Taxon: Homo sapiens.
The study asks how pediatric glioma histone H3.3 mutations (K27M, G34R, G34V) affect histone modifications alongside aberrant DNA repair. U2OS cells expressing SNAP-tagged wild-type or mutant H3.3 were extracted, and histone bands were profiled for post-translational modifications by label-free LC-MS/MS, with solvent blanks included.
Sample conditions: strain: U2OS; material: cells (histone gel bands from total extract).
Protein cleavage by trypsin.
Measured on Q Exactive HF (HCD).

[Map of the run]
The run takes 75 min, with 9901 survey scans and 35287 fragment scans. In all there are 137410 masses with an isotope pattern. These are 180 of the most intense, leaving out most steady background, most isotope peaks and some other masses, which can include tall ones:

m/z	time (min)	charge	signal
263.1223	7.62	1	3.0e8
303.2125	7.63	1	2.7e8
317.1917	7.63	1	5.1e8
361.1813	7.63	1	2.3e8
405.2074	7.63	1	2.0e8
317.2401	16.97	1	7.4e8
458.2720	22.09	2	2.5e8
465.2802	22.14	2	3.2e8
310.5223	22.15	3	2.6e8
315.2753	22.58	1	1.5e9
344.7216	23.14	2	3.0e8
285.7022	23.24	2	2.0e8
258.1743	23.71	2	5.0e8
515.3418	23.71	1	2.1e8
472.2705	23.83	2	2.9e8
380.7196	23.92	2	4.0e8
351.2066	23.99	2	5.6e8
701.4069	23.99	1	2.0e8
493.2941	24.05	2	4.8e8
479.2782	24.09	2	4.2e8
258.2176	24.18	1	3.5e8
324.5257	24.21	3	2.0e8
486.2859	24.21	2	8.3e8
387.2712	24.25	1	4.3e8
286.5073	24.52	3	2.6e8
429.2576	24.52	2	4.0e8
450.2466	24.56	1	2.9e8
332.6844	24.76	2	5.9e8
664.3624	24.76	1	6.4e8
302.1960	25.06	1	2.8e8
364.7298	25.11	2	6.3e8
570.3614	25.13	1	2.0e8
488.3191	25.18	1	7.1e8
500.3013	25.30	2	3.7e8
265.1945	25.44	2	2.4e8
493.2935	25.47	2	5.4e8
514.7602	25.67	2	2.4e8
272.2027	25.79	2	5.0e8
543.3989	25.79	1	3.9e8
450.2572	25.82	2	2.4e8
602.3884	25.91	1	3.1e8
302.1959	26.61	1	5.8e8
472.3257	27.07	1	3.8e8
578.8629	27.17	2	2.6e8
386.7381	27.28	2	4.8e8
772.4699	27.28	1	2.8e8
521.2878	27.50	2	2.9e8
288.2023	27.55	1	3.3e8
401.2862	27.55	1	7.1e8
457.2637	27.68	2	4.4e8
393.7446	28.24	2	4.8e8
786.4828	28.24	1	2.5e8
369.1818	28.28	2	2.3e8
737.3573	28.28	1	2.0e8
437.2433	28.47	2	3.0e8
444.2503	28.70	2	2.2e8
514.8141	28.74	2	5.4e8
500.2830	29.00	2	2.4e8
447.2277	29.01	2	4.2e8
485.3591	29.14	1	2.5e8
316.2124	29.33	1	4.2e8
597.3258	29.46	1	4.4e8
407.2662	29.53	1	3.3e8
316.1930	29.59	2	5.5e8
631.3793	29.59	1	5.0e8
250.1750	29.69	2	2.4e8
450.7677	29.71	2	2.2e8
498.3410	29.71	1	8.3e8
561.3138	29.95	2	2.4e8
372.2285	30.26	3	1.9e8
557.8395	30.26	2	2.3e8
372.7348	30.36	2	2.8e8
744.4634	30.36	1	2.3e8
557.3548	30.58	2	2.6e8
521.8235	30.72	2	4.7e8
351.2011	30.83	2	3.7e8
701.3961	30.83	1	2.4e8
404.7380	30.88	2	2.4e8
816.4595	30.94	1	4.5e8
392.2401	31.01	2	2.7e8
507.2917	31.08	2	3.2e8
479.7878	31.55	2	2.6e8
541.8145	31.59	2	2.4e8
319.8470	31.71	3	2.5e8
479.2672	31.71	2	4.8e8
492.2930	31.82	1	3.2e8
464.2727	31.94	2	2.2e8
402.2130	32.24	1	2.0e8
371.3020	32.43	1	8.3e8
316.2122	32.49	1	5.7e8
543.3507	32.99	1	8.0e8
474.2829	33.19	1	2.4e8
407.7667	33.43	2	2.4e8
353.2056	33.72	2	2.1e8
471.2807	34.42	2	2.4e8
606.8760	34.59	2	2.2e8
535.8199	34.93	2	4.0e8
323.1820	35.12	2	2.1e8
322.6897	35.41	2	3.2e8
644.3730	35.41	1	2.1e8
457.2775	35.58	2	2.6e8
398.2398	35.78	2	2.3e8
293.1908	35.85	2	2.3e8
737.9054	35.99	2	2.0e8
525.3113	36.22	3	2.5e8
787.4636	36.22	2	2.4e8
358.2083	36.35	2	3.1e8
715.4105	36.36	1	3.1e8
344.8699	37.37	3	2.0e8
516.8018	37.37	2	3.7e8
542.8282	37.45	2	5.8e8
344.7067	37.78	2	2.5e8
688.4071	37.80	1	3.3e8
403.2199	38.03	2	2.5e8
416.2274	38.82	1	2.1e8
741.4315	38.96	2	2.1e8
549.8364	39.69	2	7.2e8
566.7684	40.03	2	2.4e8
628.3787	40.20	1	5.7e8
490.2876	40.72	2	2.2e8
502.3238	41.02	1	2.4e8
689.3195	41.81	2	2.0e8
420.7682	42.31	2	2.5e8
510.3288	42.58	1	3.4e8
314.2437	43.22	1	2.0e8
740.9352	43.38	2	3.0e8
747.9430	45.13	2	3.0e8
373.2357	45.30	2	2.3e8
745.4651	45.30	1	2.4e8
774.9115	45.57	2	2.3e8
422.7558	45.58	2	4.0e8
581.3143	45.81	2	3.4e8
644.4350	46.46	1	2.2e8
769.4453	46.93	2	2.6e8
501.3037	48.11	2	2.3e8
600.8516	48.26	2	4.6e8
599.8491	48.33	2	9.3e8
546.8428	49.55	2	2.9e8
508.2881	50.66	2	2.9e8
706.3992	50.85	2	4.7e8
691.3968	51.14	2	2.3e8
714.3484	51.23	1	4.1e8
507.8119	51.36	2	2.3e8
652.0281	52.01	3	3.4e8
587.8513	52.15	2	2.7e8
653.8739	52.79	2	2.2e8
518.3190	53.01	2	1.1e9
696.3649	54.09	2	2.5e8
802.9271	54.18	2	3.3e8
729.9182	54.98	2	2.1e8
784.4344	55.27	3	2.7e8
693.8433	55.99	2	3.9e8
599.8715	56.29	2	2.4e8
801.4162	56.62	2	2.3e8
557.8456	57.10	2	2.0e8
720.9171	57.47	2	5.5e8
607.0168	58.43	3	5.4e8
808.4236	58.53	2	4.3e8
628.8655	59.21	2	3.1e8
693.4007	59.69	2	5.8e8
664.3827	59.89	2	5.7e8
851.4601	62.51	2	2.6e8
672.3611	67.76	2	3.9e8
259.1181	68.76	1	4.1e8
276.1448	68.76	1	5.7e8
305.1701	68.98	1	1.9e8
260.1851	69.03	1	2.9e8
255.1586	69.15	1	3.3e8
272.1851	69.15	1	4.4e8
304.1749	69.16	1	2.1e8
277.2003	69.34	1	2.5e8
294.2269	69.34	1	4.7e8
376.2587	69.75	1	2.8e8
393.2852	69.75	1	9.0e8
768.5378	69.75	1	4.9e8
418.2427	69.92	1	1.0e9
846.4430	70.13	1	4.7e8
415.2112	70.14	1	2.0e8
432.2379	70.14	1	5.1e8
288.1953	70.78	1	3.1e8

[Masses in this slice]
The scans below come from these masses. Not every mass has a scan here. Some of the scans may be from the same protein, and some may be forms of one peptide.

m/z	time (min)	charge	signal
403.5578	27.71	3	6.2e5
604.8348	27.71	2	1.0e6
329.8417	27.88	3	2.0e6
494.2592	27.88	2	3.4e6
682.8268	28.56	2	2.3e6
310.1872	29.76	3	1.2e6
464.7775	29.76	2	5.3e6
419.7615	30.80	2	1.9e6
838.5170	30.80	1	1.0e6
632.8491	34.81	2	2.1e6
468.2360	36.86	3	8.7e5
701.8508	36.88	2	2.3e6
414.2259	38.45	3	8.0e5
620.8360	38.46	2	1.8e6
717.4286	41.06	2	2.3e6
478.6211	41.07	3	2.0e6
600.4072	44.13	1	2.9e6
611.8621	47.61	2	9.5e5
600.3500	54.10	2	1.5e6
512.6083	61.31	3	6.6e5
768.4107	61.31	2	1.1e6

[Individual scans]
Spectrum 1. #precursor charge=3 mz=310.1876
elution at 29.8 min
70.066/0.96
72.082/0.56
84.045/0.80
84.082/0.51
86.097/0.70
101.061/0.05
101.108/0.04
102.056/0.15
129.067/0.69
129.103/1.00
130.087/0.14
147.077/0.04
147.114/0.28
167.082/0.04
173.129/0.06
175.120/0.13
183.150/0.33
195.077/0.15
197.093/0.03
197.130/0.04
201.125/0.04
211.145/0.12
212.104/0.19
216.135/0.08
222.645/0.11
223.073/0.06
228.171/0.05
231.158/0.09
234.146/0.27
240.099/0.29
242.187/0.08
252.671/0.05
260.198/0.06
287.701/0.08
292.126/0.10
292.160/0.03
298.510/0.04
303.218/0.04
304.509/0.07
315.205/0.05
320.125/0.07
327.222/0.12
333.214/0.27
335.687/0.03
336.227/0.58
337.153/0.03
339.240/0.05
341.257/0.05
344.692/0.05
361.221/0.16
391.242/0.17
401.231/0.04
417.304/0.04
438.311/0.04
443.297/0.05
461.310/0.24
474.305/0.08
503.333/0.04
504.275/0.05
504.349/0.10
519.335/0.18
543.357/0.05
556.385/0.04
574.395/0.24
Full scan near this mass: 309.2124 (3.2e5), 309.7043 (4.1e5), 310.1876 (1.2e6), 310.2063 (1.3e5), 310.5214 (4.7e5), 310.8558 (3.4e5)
Assigned peaks: y1-H2O (129.103), imm P (70.066), imm E-H2O (84.045), imm L/I (86.097), y6²⁺ (336.227), imm V (72.082), imm K-NH3 (84.082), int. PL-CO (183.150), b2-H2O (240.099), y1 (147.114), y2 (234.146), y3 (333.214), y4 (461.310), y5 (574.395), a1 (102.056), y1-NH3 (130.087), y6-H2O²⁺ (327.222), int. PL (211.145), y4-NH3²⁺ (222.645), y4²⁺ (231.158), y5²⁺ (287.701), int. LK (242.187), y2-H2O (216.135), prec-NH3³⁺ (304.509), y4-H2O (443.297), y3-H2O (315.205), int. LKV (341.257), int. PLK (339.240), int. KV (228.171), y5-H2O (556.385), imm K (101.108), int. PLKV (438.311), b3-H2O (337.153)
Top hit: EQPLKVSK (0.99)

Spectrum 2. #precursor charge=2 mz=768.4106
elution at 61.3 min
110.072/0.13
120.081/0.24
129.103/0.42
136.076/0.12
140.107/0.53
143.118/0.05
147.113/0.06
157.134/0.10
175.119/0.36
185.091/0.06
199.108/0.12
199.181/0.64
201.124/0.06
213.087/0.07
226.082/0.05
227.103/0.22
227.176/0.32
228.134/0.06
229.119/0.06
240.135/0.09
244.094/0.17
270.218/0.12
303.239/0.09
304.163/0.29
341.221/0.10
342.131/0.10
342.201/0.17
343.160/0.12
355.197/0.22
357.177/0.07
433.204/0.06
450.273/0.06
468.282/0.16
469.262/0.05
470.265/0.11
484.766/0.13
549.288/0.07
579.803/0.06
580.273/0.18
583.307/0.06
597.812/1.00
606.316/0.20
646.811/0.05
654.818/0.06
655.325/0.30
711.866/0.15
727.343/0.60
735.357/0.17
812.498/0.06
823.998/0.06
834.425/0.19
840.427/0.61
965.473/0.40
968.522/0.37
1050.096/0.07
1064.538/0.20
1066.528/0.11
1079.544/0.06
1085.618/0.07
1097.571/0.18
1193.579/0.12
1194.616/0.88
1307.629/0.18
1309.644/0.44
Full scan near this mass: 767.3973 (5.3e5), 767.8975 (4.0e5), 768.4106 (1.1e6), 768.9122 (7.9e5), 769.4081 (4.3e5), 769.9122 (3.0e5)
Assigned peaks: y9²⁺ (597.812), y9 (1194.616), a2 (199.181), y6 (840.427), y5 (727.343), y10 (1309.644), y7 (968.522), y1 (175.119), b2 (227.176), y10²⁺ (655.325), y2 (304.163), imm F (120.081), int. PEK (355.197), int. PE (227.103), y8 (1097.571), y4 (580.273), b3 (342.201), int. PEKL (468.282), y11²⁺ (711.866), y7²⁺ (484.766), int. PE-CO (199.108), b8-NH3²⁺ (470.265), int. DPE (342.131), y8²⁺ (549.288), int. DP (213.087), y3 (433.204), int. LD (229.119), int. LD-CO (201.124), int. DP-CO (185.091), y10-NH3²⁺ (646.811)
Top hit: ILDPEKLFFEER (0.99)

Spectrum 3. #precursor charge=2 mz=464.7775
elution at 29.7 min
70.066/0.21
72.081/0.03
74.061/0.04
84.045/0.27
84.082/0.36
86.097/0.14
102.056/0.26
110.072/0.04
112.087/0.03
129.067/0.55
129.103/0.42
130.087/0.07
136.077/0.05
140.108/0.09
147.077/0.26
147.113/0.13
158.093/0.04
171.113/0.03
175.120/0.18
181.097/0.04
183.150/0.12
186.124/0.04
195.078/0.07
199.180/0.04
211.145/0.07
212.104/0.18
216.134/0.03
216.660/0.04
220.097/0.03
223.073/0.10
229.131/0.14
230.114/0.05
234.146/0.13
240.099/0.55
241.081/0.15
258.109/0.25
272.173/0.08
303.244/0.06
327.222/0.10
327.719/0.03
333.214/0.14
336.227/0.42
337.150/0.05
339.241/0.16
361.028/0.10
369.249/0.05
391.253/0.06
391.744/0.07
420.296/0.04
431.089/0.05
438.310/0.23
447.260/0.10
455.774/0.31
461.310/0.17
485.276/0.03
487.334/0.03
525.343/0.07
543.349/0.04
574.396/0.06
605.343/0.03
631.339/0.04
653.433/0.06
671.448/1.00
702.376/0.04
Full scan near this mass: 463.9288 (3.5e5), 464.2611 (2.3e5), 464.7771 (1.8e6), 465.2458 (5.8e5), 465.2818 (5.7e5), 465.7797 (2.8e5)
Same neutral mass as scan 1, in a different charge state and at about the same time. The peaks in common include that scan's y1, y2, y3, y4, y5 and y6²⁺.
Assigned peaks: y6 (671.448), b2-H2O (240.099), y6²⁺ (336.227), y1-H2O (129.103), imm K-NH3 (84.082), prec-H2O²⁺ (455.774), imm E-H2O (84.045), a1 (102.056), b2 (258.109), int. PLKV (438.310), imm P (70.066), y4 (461.310), int. PLK (339.241), b2-NH3 (241.081), imm L/I (86.097), y3 (333.214), y2 (234.146), y1 (147.113), int. PL-CO (183.150), y6-H2O²⁺ (327.222), y1-NH3 (130.087), int. PL (211.145), y7-NH3²⁺ (391.744), int. PLKVS (525.343), y5 (574.396), y6-H2O (653.433), y7-H2O²⁺ (391.253), b3-H2O (337.150), a2 (230.114), y2-H2O (216.134), imm V (72.081)
Top hit: EQPLKVSK (0.99)

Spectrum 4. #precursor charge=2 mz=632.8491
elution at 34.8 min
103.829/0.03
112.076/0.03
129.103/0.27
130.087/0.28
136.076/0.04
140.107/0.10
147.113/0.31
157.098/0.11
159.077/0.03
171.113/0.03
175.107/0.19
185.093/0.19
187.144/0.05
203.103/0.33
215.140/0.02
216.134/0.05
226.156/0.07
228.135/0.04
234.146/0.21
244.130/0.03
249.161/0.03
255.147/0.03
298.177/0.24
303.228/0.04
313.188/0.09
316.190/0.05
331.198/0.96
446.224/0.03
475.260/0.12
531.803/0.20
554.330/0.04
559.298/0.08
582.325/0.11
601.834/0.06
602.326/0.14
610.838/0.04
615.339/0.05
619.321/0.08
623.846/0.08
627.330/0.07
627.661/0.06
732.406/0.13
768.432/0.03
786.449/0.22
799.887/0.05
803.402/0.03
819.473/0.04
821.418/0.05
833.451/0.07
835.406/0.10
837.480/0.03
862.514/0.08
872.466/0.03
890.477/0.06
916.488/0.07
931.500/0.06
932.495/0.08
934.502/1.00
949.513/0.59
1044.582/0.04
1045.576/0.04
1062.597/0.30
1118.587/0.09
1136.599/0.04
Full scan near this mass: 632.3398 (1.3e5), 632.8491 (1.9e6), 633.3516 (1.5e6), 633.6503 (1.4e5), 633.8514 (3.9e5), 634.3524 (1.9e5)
Assigned peaks: b7 (934.502), y3 (331.198), y7 (949.513), b2 (203.103), y1 (147.113), y8 (1062.597), y1-NH3 (130.087), y1-H2O (129.103), b3-H2O (298.177), y6 (786.449), y2 (234.146), y8²⁺ (531.803), b2-H2O (185.093), a2 (175.107), y5 (602.326), y7²⁺ (475.260), y9²⁺ (582.325), y3-H2O (313.188), b9 (1118.587), int. YK[Propionyl]RD (619.321), prec-H2O²⁺ (623.846), b7-H2O (916.488), y7-H2O (931.500), y2-H2O (216.134), b3 (316.190), int. TI-CO (187.144), imm Y (136.076), y8-NH3 (1045.576), b6 (819.473), y8-H2O (1044.582), y4 (446.224), y6-H2O (768.432), int. TI (215.140)
Top hit: TTIYK[Propionyl]RDPSK (0.90)

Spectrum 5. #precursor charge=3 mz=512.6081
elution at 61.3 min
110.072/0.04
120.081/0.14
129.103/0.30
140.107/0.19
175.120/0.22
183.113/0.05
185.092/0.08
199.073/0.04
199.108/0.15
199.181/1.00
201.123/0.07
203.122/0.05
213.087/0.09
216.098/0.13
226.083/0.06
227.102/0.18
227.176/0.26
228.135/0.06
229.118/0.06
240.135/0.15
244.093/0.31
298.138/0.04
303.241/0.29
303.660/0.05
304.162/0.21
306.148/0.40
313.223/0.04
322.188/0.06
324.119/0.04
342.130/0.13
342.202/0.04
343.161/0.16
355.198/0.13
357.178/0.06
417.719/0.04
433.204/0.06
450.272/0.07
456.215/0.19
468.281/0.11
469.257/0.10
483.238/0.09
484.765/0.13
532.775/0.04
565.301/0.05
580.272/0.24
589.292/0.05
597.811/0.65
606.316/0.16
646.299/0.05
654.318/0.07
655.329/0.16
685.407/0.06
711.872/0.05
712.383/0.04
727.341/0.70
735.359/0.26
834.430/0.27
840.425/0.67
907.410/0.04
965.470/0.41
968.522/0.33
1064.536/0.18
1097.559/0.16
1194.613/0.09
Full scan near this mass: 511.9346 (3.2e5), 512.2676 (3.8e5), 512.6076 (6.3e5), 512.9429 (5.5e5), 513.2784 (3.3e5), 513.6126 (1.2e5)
Same neutral mass as scan 2, at another charge and at about the same time. Shared peaks include scan 2's y6, y7, y7²⁺, y8, y9, y9²⁺, y10²⁺ and y11²⁺.
Assigned peaks: a2 (199.181), y5 (727.341), y6 (840.425), y9²⁺ (597.811), y7 (968.522), b2 (227.176), y4 (580.272), y1 (175.120), y2 (304.162), int. PE (227.102), y8 (1097.559), y10²⁺ (655.329), int. PE-CO (199.108), imm F (120.081), y7²⁺ (484.765), int. DPE (342.130), int. PEK (355.198), int. PEKL (468.281), y9 (1194.613), int. DP (213.087), int. DP-CO (185.092), int. LD-CO (201.123), y3 (433.204), int. LD (229.118), y11²⁺ (711.872), y9-NH3²⁺ (589.292), int. DPE-H2O (324.119), b3 (342.202)
Top hit: ILDPEKLFFEER (0.99)

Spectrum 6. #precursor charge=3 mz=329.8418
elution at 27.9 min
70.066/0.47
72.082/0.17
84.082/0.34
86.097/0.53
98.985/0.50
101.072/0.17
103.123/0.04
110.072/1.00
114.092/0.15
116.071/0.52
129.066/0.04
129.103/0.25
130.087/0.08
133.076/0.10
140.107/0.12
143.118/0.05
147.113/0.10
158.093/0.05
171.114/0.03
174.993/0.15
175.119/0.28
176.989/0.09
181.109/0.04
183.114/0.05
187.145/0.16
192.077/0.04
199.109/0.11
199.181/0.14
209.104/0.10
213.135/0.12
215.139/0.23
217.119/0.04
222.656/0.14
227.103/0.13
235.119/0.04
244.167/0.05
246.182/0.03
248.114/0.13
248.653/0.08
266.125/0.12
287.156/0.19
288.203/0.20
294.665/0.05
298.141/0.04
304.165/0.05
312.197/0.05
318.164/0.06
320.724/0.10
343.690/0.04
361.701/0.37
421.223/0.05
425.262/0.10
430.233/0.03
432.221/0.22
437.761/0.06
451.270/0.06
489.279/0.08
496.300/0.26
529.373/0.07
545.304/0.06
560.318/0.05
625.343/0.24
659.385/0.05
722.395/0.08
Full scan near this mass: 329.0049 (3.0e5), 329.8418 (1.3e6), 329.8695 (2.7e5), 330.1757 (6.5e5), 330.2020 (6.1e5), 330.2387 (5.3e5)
Assigned peaks: imm H (110.072), imm L/I (86.097), imm P (70.066), y6²⁺ (361.701), y1 (175.119), y4 (496.300), y5 (625.343), y2 (288.203), y7³⁺ (287.156), a2 (101.072), int. PE (227.103), b3-H2O (248.114), b3 (266.125), y3²⁺ (213.135), int. PE-CO (199.109), y3 (425.262), int. AH (209.104), y6 (722.395), y4²⁺ (248.653), y7-H2O²⁺ (421.223), y1-NH3 (158.093), int. AH-CO (181.109), b2 (129.066), int. HP (235.119), int. PEA (298.141), y7²⁺ (430.233)
Top hit: GAHPEAHLR (0.99)

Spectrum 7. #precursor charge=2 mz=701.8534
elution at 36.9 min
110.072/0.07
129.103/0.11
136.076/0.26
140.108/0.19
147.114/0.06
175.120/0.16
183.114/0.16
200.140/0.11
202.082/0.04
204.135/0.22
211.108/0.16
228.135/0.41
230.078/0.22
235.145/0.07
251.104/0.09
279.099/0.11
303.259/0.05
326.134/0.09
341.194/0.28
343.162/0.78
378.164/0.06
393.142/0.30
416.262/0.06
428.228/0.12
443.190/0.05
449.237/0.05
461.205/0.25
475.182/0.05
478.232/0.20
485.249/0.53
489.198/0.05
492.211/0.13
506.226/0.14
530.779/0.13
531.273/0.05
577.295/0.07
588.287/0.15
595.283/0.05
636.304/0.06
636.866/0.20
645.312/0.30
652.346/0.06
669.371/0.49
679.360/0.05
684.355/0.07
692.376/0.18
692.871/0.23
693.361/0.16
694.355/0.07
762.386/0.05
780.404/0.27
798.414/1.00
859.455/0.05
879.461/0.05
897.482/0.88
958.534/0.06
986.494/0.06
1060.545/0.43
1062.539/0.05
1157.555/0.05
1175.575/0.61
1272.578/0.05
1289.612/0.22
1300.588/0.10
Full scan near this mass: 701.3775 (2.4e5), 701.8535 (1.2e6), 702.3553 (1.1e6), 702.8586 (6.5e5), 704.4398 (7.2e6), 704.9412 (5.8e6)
Assigned peaks: y7 (798.414), y8 (897.482), b3 (343.162), y10 (1175.575), y5 (485.249), y6 (669.371), y9 (1060.545), b2 (228.135), int. NDY (393.142), y11²⁺ (645.312), y3 (341.194), y7-H2O (780.404), imm Y (136.076), y2 (204.135), int. ND (230.078), y11 (1289.612), a4 (478.232), b2-NH3 (211.108), y10²⁺ (588.287), b4 (506.226), int. NDYV (492.211), y9²⁺ (530.779), y4 (428.228), y1-H2O (129.103), int. DY (279.099), a2 (200.140), b3-NH3 (326.134), int. DY-CO (251.104), imm H (110.072), y1 (147.114), y6-NH3 (652.346), int. DYV (378.164), y11-H2O²⁺ (636.304), b4-NH3 (489.198), y10-H2O (1157.555), int. ND-CO (202.082)
Top hit: INDYVEK[Propionyl]GSHGK (0.90)

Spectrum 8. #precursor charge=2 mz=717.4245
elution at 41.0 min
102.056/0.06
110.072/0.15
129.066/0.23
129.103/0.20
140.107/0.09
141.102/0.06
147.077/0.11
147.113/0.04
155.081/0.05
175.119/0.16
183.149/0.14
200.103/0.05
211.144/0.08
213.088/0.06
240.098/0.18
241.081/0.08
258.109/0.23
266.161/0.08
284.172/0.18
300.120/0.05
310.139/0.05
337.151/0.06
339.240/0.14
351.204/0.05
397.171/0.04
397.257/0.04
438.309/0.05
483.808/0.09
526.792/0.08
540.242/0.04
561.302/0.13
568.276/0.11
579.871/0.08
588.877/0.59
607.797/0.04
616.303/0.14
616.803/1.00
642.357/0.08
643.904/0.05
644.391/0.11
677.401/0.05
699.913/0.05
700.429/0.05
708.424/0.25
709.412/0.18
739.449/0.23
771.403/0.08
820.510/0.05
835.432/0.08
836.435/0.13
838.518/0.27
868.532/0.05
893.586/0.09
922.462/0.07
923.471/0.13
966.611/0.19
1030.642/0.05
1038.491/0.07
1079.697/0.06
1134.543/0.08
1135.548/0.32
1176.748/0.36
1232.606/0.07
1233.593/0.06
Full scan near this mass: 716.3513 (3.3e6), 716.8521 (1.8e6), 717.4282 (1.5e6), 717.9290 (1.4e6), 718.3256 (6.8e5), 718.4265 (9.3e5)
Against scan 1, this peptide measures about 505.29 Da heavier. The peaks in common include scan 1's y1. Moved by the same mass, divided by the ion's charge: scan 1's y2 to 739.449 (y6 here), y3 to 838.518 (y7 here), y4 to 966.611 (y8 here), y4²⁺ to 483.808 (y8²⁺ here), y5 to 1079.697 (y9 here).
Assigned peaks: y10²⁺ (588.877), y10 (1176.748), y7 (838.518), prec-H2O²⁺ (708.424), y6 (739.449), b2 (258.109), y1-H2O (129.103), y8 (966.611), y2 (284.172), b2-H2O (240.098), imm H (110.072), int. PLK (339.240), int. PL-CO (183.149), y11-NH3²⁺ (644.391), y8²⁺ (483.808), int. PL (211.144), b2-NH3 (241.081), y2-H2O (266.161), y10-H2O²⁺ (579.871), y9 (1079.697), a1 (102.056), b3-H2O (337.151), b6-H2O (677.401), y7-H2O (820.510), y11-H2O²⁺ (643.904), int. PLKV (438.309), y3 (397.257), y1 (147.113)
Top hit: EQPLKVSK[Propionyl]ALHK (0.90)

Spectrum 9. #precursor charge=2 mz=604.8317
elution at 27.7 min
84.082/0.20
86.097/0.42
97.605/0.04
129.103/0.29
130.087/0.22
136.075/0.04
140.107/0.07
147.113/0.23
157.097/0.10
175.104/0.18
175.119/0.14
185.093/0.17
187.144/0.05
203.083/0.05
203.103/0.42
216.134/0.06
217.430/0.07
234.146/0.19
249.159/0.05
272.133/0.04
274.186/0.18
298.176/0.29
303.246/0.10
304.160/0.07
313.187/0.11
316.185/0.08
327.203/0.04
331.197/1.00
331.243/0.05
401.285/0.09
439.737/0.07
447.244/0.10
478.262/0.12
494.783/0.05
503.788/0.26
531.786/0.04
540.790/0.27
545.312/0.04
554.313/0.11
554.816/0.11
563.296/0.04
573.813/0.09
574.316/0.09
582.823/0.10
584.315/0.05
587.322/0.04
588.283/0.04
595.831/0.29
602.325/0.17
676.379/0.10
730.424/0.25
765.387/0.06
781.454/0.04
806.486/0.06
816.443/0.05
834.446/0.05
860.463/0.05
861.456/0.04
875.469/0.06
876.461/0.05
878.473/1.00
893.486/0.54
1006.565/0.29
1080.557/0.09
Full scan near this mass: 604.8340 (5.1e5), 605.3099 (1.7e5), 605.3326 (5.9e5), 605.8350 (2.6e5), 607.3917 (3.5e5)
Against scan 4, the neutral mass is about 56.03 Da lighter. Recurring here: that scan's b2, b3, y1, y2, y3 and y5. Shifted by that mass, divided by the ion's charge: that scan's b7 to 878.473, y6 to 730.424, y7 to 893.486, y7²⁺ to 447.244, y8 to 1006.565.
Assigned peaks: b7 (878.473), y3 (331.197), y7 (893.486), imm L/I (86.097), b2 (203.103), y8 (1006.565), b3-H2O (298.176), y1-H2O (129.103), prec-H2O²⁺ (595.831), y8²⁺ (503.788), y6 (730.424), y1 (147.113), y1-NH3 (130.087), imm K-NH3 (84.082), y2 (234.146), a2 (175.104), b2-H2O (185.093), y5 (602.325), y9²⁺ M+1 (554.816), y9²⁺ (554.313), y3-H2O (313.187), y7²⁺ (447.244), b3 (316.185), b7²⁺ (439.737), y2-H2O (216.134), y7-H2O (875.469), y7-NH3 (876.461), y5-H2O (584.315), y8-H2O²⁺ (494.783), b7-H2O (860.463), int. YKRD (563.296), b7-NH3 (861.456), y9-H2O²⁺ (545.312), int. RD (272.133), imm Y (136.075), b9²⁺ (531.786)
Top hit: TTIYKRDPSK (0.90)

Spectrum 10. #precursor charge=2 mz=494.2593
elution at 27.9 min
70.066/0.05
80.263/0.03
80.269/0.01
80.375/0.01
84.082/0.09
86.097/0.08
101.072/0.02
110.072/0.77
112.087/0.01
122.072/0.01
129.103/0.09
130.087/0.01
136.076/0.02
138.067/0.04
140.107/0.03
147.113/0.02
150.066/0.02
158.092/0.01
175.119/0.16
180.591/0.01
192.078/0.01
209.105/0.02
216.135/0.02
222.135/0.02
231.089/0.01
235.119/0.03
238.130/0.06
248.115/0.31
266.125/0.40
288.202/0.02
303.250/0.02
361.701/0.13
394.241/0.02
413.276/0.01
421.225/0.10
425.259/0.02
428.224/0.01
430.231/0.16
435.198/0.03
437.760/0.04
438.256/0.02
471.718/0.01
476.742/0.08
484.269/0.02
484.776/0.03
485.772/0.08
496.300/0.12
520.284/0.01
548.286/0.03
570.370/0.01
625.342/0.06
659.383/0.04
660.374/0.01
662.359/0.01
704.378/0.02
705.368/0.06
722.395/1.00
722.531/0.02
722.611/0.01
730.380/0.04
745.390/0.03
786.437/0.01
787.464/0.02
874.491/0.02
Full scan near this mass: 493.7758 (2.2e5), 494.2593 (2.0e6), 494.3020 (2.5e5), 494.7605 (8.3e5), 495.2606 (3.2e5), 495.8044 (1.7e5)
The same neutral mass as scan 6, at another charge and at about the same time. Shared peaks include scan 6's y1, y2, y3, y4, y5, y6, y6²⁺ and y7²⁺.
Assigned peaks: y6 (722.395), imm H (110.072), b3 (266.125), b3-H2O (248.115), y1 (175.119), y7²⁺ (430.231), y6²⁺ (361.701), y4 (496.300), y7-H2O²⁺ (421.225), imm L/I (86.097), y6-NH3 (705.368), y5 (625.342), a3 (238.130), imm P (70.066), int. HP (235.119), int. AHPE (435.198), int. PEAHL (548.286), int. AH (209.105), y2 (288.202), a2 (101.072), y3 (425.259), imm R-NH3 (112.087), y1-NH3 (158.092)
Top hit: GAHPEAHLR (0.99)

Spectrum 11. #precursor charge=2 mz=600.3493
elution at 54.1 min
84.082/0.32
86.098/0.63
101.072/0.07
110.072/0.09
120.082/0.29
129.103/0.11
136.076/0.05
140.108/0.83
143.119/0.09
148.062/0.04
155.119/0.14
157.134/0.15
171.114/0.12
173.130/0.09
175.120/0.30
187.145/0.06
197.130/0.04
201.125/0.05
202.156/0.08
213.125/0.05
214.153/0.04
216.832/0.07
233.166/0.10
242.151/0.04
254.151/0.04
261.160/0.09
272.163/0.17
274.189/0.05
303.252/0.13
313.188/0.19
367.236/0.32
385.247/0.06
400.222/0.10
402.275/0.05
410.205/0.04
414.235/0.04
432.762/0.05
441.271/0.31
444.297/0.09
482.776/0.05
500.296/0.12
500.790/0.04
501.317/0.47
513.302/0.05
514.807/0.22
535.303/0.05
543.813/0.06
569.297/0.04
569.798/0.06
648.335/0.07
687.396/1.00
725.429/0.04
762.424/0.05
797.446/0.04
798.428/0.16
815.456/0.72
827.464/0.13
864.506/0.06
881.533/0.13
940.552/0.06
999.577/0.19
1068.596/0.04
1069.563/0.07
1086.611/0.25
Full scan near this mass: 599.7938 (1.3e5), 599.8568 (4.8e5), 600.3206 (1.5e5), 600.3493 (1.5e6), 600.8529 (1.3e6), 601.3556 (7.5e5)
Assigned peaks: y6 (687.396), y7 (815.456), imm L/I (86.098), y5 (501.317), b3-H2O (367.236), y1 (175.120), y9 (1086.611), y8 (999.577), int. K[Propionyl]Q (313.188), int. SK[Propionyl] (272.163), y7-NH3 (798.428), int. GL (171.114), y8²⁺ (500.296), int. SK[Propionyl]Q (400.222), a2 (173.130), int. GL-CO (143.119), y4 (444.297), imm Q (101.072), y9²⁺ (543.813), b3 (385.247), y9-NH3²⁺ (535.303), y2 (274.189), b2 (201.125), b4 (513.302), int. SK[Propionyl]-H2O (254.151), y9-H2O (1068.596)
Top hit: ISK[Propionyl]QWGGLVR (0.90)

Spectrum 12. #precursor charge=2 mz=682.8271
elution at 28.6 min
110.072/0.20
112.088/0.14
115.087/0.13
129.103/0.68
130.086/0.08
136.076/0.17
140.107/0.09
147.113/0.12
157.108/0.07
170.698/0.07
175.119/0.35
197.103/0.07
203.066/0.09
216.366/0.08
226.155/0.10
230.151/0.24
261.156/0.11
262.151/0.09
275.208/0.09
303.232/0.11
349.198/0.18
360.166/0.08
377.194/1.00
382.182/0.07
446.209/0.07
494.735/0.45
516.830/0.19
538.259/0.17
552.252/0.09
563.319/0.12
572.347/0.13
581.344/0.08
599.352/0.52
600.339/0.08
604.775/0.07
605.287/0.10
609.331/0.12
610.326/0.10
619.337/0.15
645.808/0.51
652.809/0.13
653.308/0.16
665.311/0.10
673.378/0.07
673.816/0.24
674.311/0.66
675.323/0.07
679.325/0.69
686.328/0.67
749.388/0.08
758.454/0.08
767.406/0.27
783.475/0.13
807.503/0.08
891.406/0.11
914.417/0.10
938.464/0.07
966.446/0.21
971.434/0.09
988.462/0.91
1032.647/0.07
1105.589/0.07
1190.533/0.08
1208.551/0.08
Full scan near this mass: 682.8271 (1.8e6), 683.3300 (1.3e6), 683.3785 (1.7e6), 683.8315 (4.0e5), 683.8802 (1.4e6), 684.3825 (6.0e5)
Assigned peaks: none made
Top hit: no confident match

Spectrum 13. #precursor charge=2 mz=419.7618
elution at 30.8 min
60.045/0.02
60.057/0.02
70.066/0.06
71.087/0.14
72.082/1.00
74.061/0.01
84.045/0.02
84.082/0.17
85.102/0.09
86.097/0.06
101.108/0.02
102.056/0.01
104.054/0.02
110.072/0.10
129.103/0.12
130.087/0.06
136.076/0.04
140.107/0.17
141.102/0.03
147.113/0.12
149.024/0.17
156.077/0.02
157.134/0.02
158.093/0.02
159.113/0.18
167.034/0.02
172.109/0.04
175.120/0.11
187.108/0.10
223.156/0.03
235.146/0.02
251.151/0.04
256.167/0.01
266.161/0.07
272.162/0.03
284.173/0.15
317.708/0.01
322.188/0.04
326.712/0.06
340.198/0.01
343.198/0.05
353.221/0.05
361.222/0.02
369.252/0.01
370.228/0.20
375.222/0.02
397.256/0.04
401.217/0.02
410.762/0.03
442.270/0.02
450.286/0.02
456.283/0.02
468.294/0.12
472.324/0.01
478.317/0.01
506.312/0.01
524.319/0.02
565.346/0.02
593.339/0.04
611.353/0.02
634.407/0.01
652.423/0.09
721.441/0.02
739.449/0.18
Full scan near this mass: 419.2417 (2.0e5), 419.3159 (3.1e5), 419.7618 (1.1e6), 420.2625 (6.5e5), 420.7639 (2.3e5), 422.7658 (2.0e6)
Relative to scan 8, the neutral mass is about 595.33 Da lighter. Shared peaks include scan 8's y1, y2, y3 and y6.
Assigned peaks: imm V (72.082), y6²⁺ (370.228), y6 (739.449), a2 (159.113), imm K-NH3 (84.082), y2 (284.173), y1 (147.113), y1-H2O (129.103), y4 (468.294), imm H (110.072), b2 (187.108), y5 (652.423), y2-H2O (266.161), y5²⁺ (326.712), y1-NH3 (130.087), imm L/I (86.097), b3-H2O (353.221), int. SK[Propionyl]A (343.198), y3 (397.256), int. ALH (322.188), int. LH (251.151), int. SK[Propionyl] (272.162), int. LH-CO (223.156), y6-H2O (721.441), y6-H2O²⁺ (361.222), y4-H2O (450.286), int. SK[Propionyl]AL (456.283), imm S (60.045), b4 (442.270), imm K (101.108), int. K[Propionyl]ALH (506.312), int. K[Propionyl]AL (369.252), int. K[Propionyl]A (256.167)
Top hit: VSK[Propionyl]ALHK (0.90)

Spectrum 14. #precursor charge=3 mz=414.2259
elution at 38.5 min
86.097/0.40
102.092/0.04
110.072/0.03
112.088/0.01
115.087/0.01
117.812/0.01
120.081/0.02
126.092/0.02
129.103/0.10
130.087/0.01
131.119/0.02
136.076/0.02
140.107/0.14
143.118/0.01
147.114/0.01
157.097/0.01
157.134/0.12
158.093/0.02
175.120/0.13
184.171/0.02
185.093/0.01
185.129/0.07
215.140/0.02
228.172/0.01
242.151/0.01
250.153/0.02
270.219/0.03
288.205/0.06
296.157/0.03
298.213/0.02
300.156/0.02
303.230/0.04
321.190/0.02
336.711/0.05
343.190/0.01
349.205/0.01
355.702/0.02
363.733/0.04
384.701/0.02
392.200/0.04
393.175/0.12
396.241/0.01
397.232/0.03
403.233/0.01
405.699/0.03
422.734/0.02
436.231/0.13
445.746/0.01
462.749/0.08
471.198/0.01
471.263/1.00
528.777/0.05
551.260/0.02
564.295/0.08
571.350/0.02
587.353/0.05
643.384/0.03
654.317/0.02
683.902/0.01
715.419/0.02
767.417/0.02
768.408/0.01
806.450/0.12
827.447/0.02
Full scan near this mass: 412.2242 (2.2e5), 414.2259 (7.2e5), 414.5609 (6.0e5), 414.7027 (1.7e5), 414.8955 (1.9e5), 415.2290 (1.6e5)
Assigned peaks: y8²⁺ (471.263), imm L/I (86.097), y1 (175.120), a2 (157.134), y8-NH3²⁺ (462.749), y10²⁺ (564.295), b2 (185.129), y2 (288.205), y5²⁺ (336.711), y9²⁺ (528.777), y1-NH3 (158.093), y7²⁺ (422.734), y7-NH3 (827.447), b3 (300.156), imm R-NH3 (112.088)
Top hit: LADPGDREVLR (0.99)

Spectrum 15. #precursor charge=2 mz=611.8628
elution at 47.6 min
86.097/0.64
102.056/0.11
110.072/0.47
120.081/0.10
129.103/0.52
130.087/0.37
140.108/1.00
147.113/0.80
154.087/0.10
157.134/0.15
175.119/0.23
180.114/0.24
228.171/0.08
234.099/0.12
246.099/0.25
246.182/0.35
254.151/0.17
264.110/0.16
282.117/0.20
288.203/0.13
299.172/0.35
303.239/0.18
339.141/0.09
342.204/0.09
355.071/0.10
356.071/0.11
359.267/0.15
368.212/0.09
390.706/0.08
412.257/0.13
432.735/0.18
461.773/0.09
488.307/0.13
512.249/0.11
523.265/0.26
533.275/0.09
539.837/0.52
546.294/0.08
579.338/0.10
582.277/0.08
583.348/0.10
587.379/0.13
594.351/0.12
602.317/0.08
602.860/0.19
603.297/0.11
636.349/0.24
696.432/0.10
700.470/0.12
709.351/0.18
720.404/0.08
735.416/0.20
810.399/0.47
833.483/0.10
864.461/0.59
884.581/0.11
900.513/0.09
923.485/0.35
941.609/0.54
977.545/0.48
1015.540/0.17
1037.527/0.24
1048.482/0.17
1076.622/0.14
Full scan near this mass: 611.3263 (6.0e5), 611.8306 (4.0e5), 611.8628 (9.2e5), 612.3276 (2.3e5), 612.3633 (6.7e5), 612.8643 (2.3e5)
Assigned peaks: y1 (147.113), imm L/I (86.097), b8 (864.461), y8 (941.609), y9²⁺ (539.837), y1-H2O (129.103), b9 (977.545), imm H (110.072), y1-NH3 (130.087), y2 (246.182), b5 (523.265), b6 (636.349), b3 (282.117), b7 (735.416), prec-H2O²⁺ (602.860), b8²⁺ (432.735), b3-H2O (264.110), y3 (359.267), b10 (1076.622), y5 (587.379), y4 (488.307), y6 (700.470), imm E (102.056), y7 (884.581), y10²⁺ (583.348), b7²⁺ (368.212), int. IVE (342.204), b4 (339.141), y2-H2O (228.171)
Top hit: GSHGK[Propionyl]IVELVK (0.90)

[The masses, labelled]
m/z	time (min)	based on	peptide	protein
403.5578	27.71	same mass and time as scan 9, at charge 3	TTIYKRDPSK	PA2G4
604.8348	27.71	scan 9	TTIYKRDPSK	PA2G4
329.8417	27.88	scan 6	GAHPEAHLR	AMDHD2
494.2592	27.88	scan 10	GAHPEAHLR	AMDHD2
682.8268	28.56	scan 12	unknown	-
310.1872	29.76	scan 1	EQPLKVSK	SERPINA1 of Bos taurus, a contaminant
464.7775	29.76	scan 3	EQPLKVSK	SERPINA1 of Bos taurus, a contaminant
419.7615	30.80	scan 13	VSK[Propionyl]ALHK	SERPINA1 of Bos taurus, a contaminant
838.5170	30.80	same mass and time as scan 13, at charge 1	VSK[Propionyl]ALHK	SERPINA1 of Bos taurus, a contaminant
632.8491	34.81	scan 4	TTIYK[Propionyl]RDPSK	PA2G4
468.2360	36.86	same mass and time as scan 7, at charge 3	INDYVEK[Propionyl]GSHGK	SERPINA1 of Bos taurus, a contaminant
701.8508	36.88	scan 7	INDYVEK[Propionyl]GSHGK	SERPINA1 of Bos taurus, a contaminant
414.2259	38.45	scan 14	LADPGDREVLR	PLSCR3
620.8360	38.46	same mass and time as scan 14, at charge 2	LADPGDREVLR	PLSCR3
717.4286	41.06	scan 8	EQPLKVSK[Propionyl]ALHK	SERPINA1 of Bos taurus, a contaminant
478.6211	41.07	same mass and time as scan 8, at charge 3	EQPLKVSK[Propionyl]ALHK	SERPINA1 of Bos taurus, a contaminant
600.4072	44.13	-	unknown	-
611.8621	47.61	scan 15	GSHGK[Propionyl]IVELVK	SERPINA1 of Bos taurus, a contaminant
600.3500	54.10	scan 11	ISK[Propionyl]QWGGLVR	PLSCR3
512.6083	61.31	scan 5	ILDPEKLFFEER	AMDHD2
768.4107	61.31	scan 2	ILDPEKLFFEER	AMDHD2

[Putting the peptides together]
- Scans 1, 3, 7, 8, 13 and 15: 5 peptides of Alpha-1-antiproteinase (SERPINA1, P34955, Bos taurus), a common contaminant. These scans cover residues 179-196 and 346-357 of its 416 residues.
- Scans 2, 5, 6 and 10: 2 peptides of N-acetylglucosamine-6-phosphate deacetylase (AMDHD2, Q9Y303). These scans cover residues 38-49 and 153-161 of its 409 residues.
- Scans 11 and 14: 2 peptides of Phospholipid scramblase 3 (PLSCR3, Q9NRY6). These scans cover residues 141-151 and 236-245 of its 295 residues.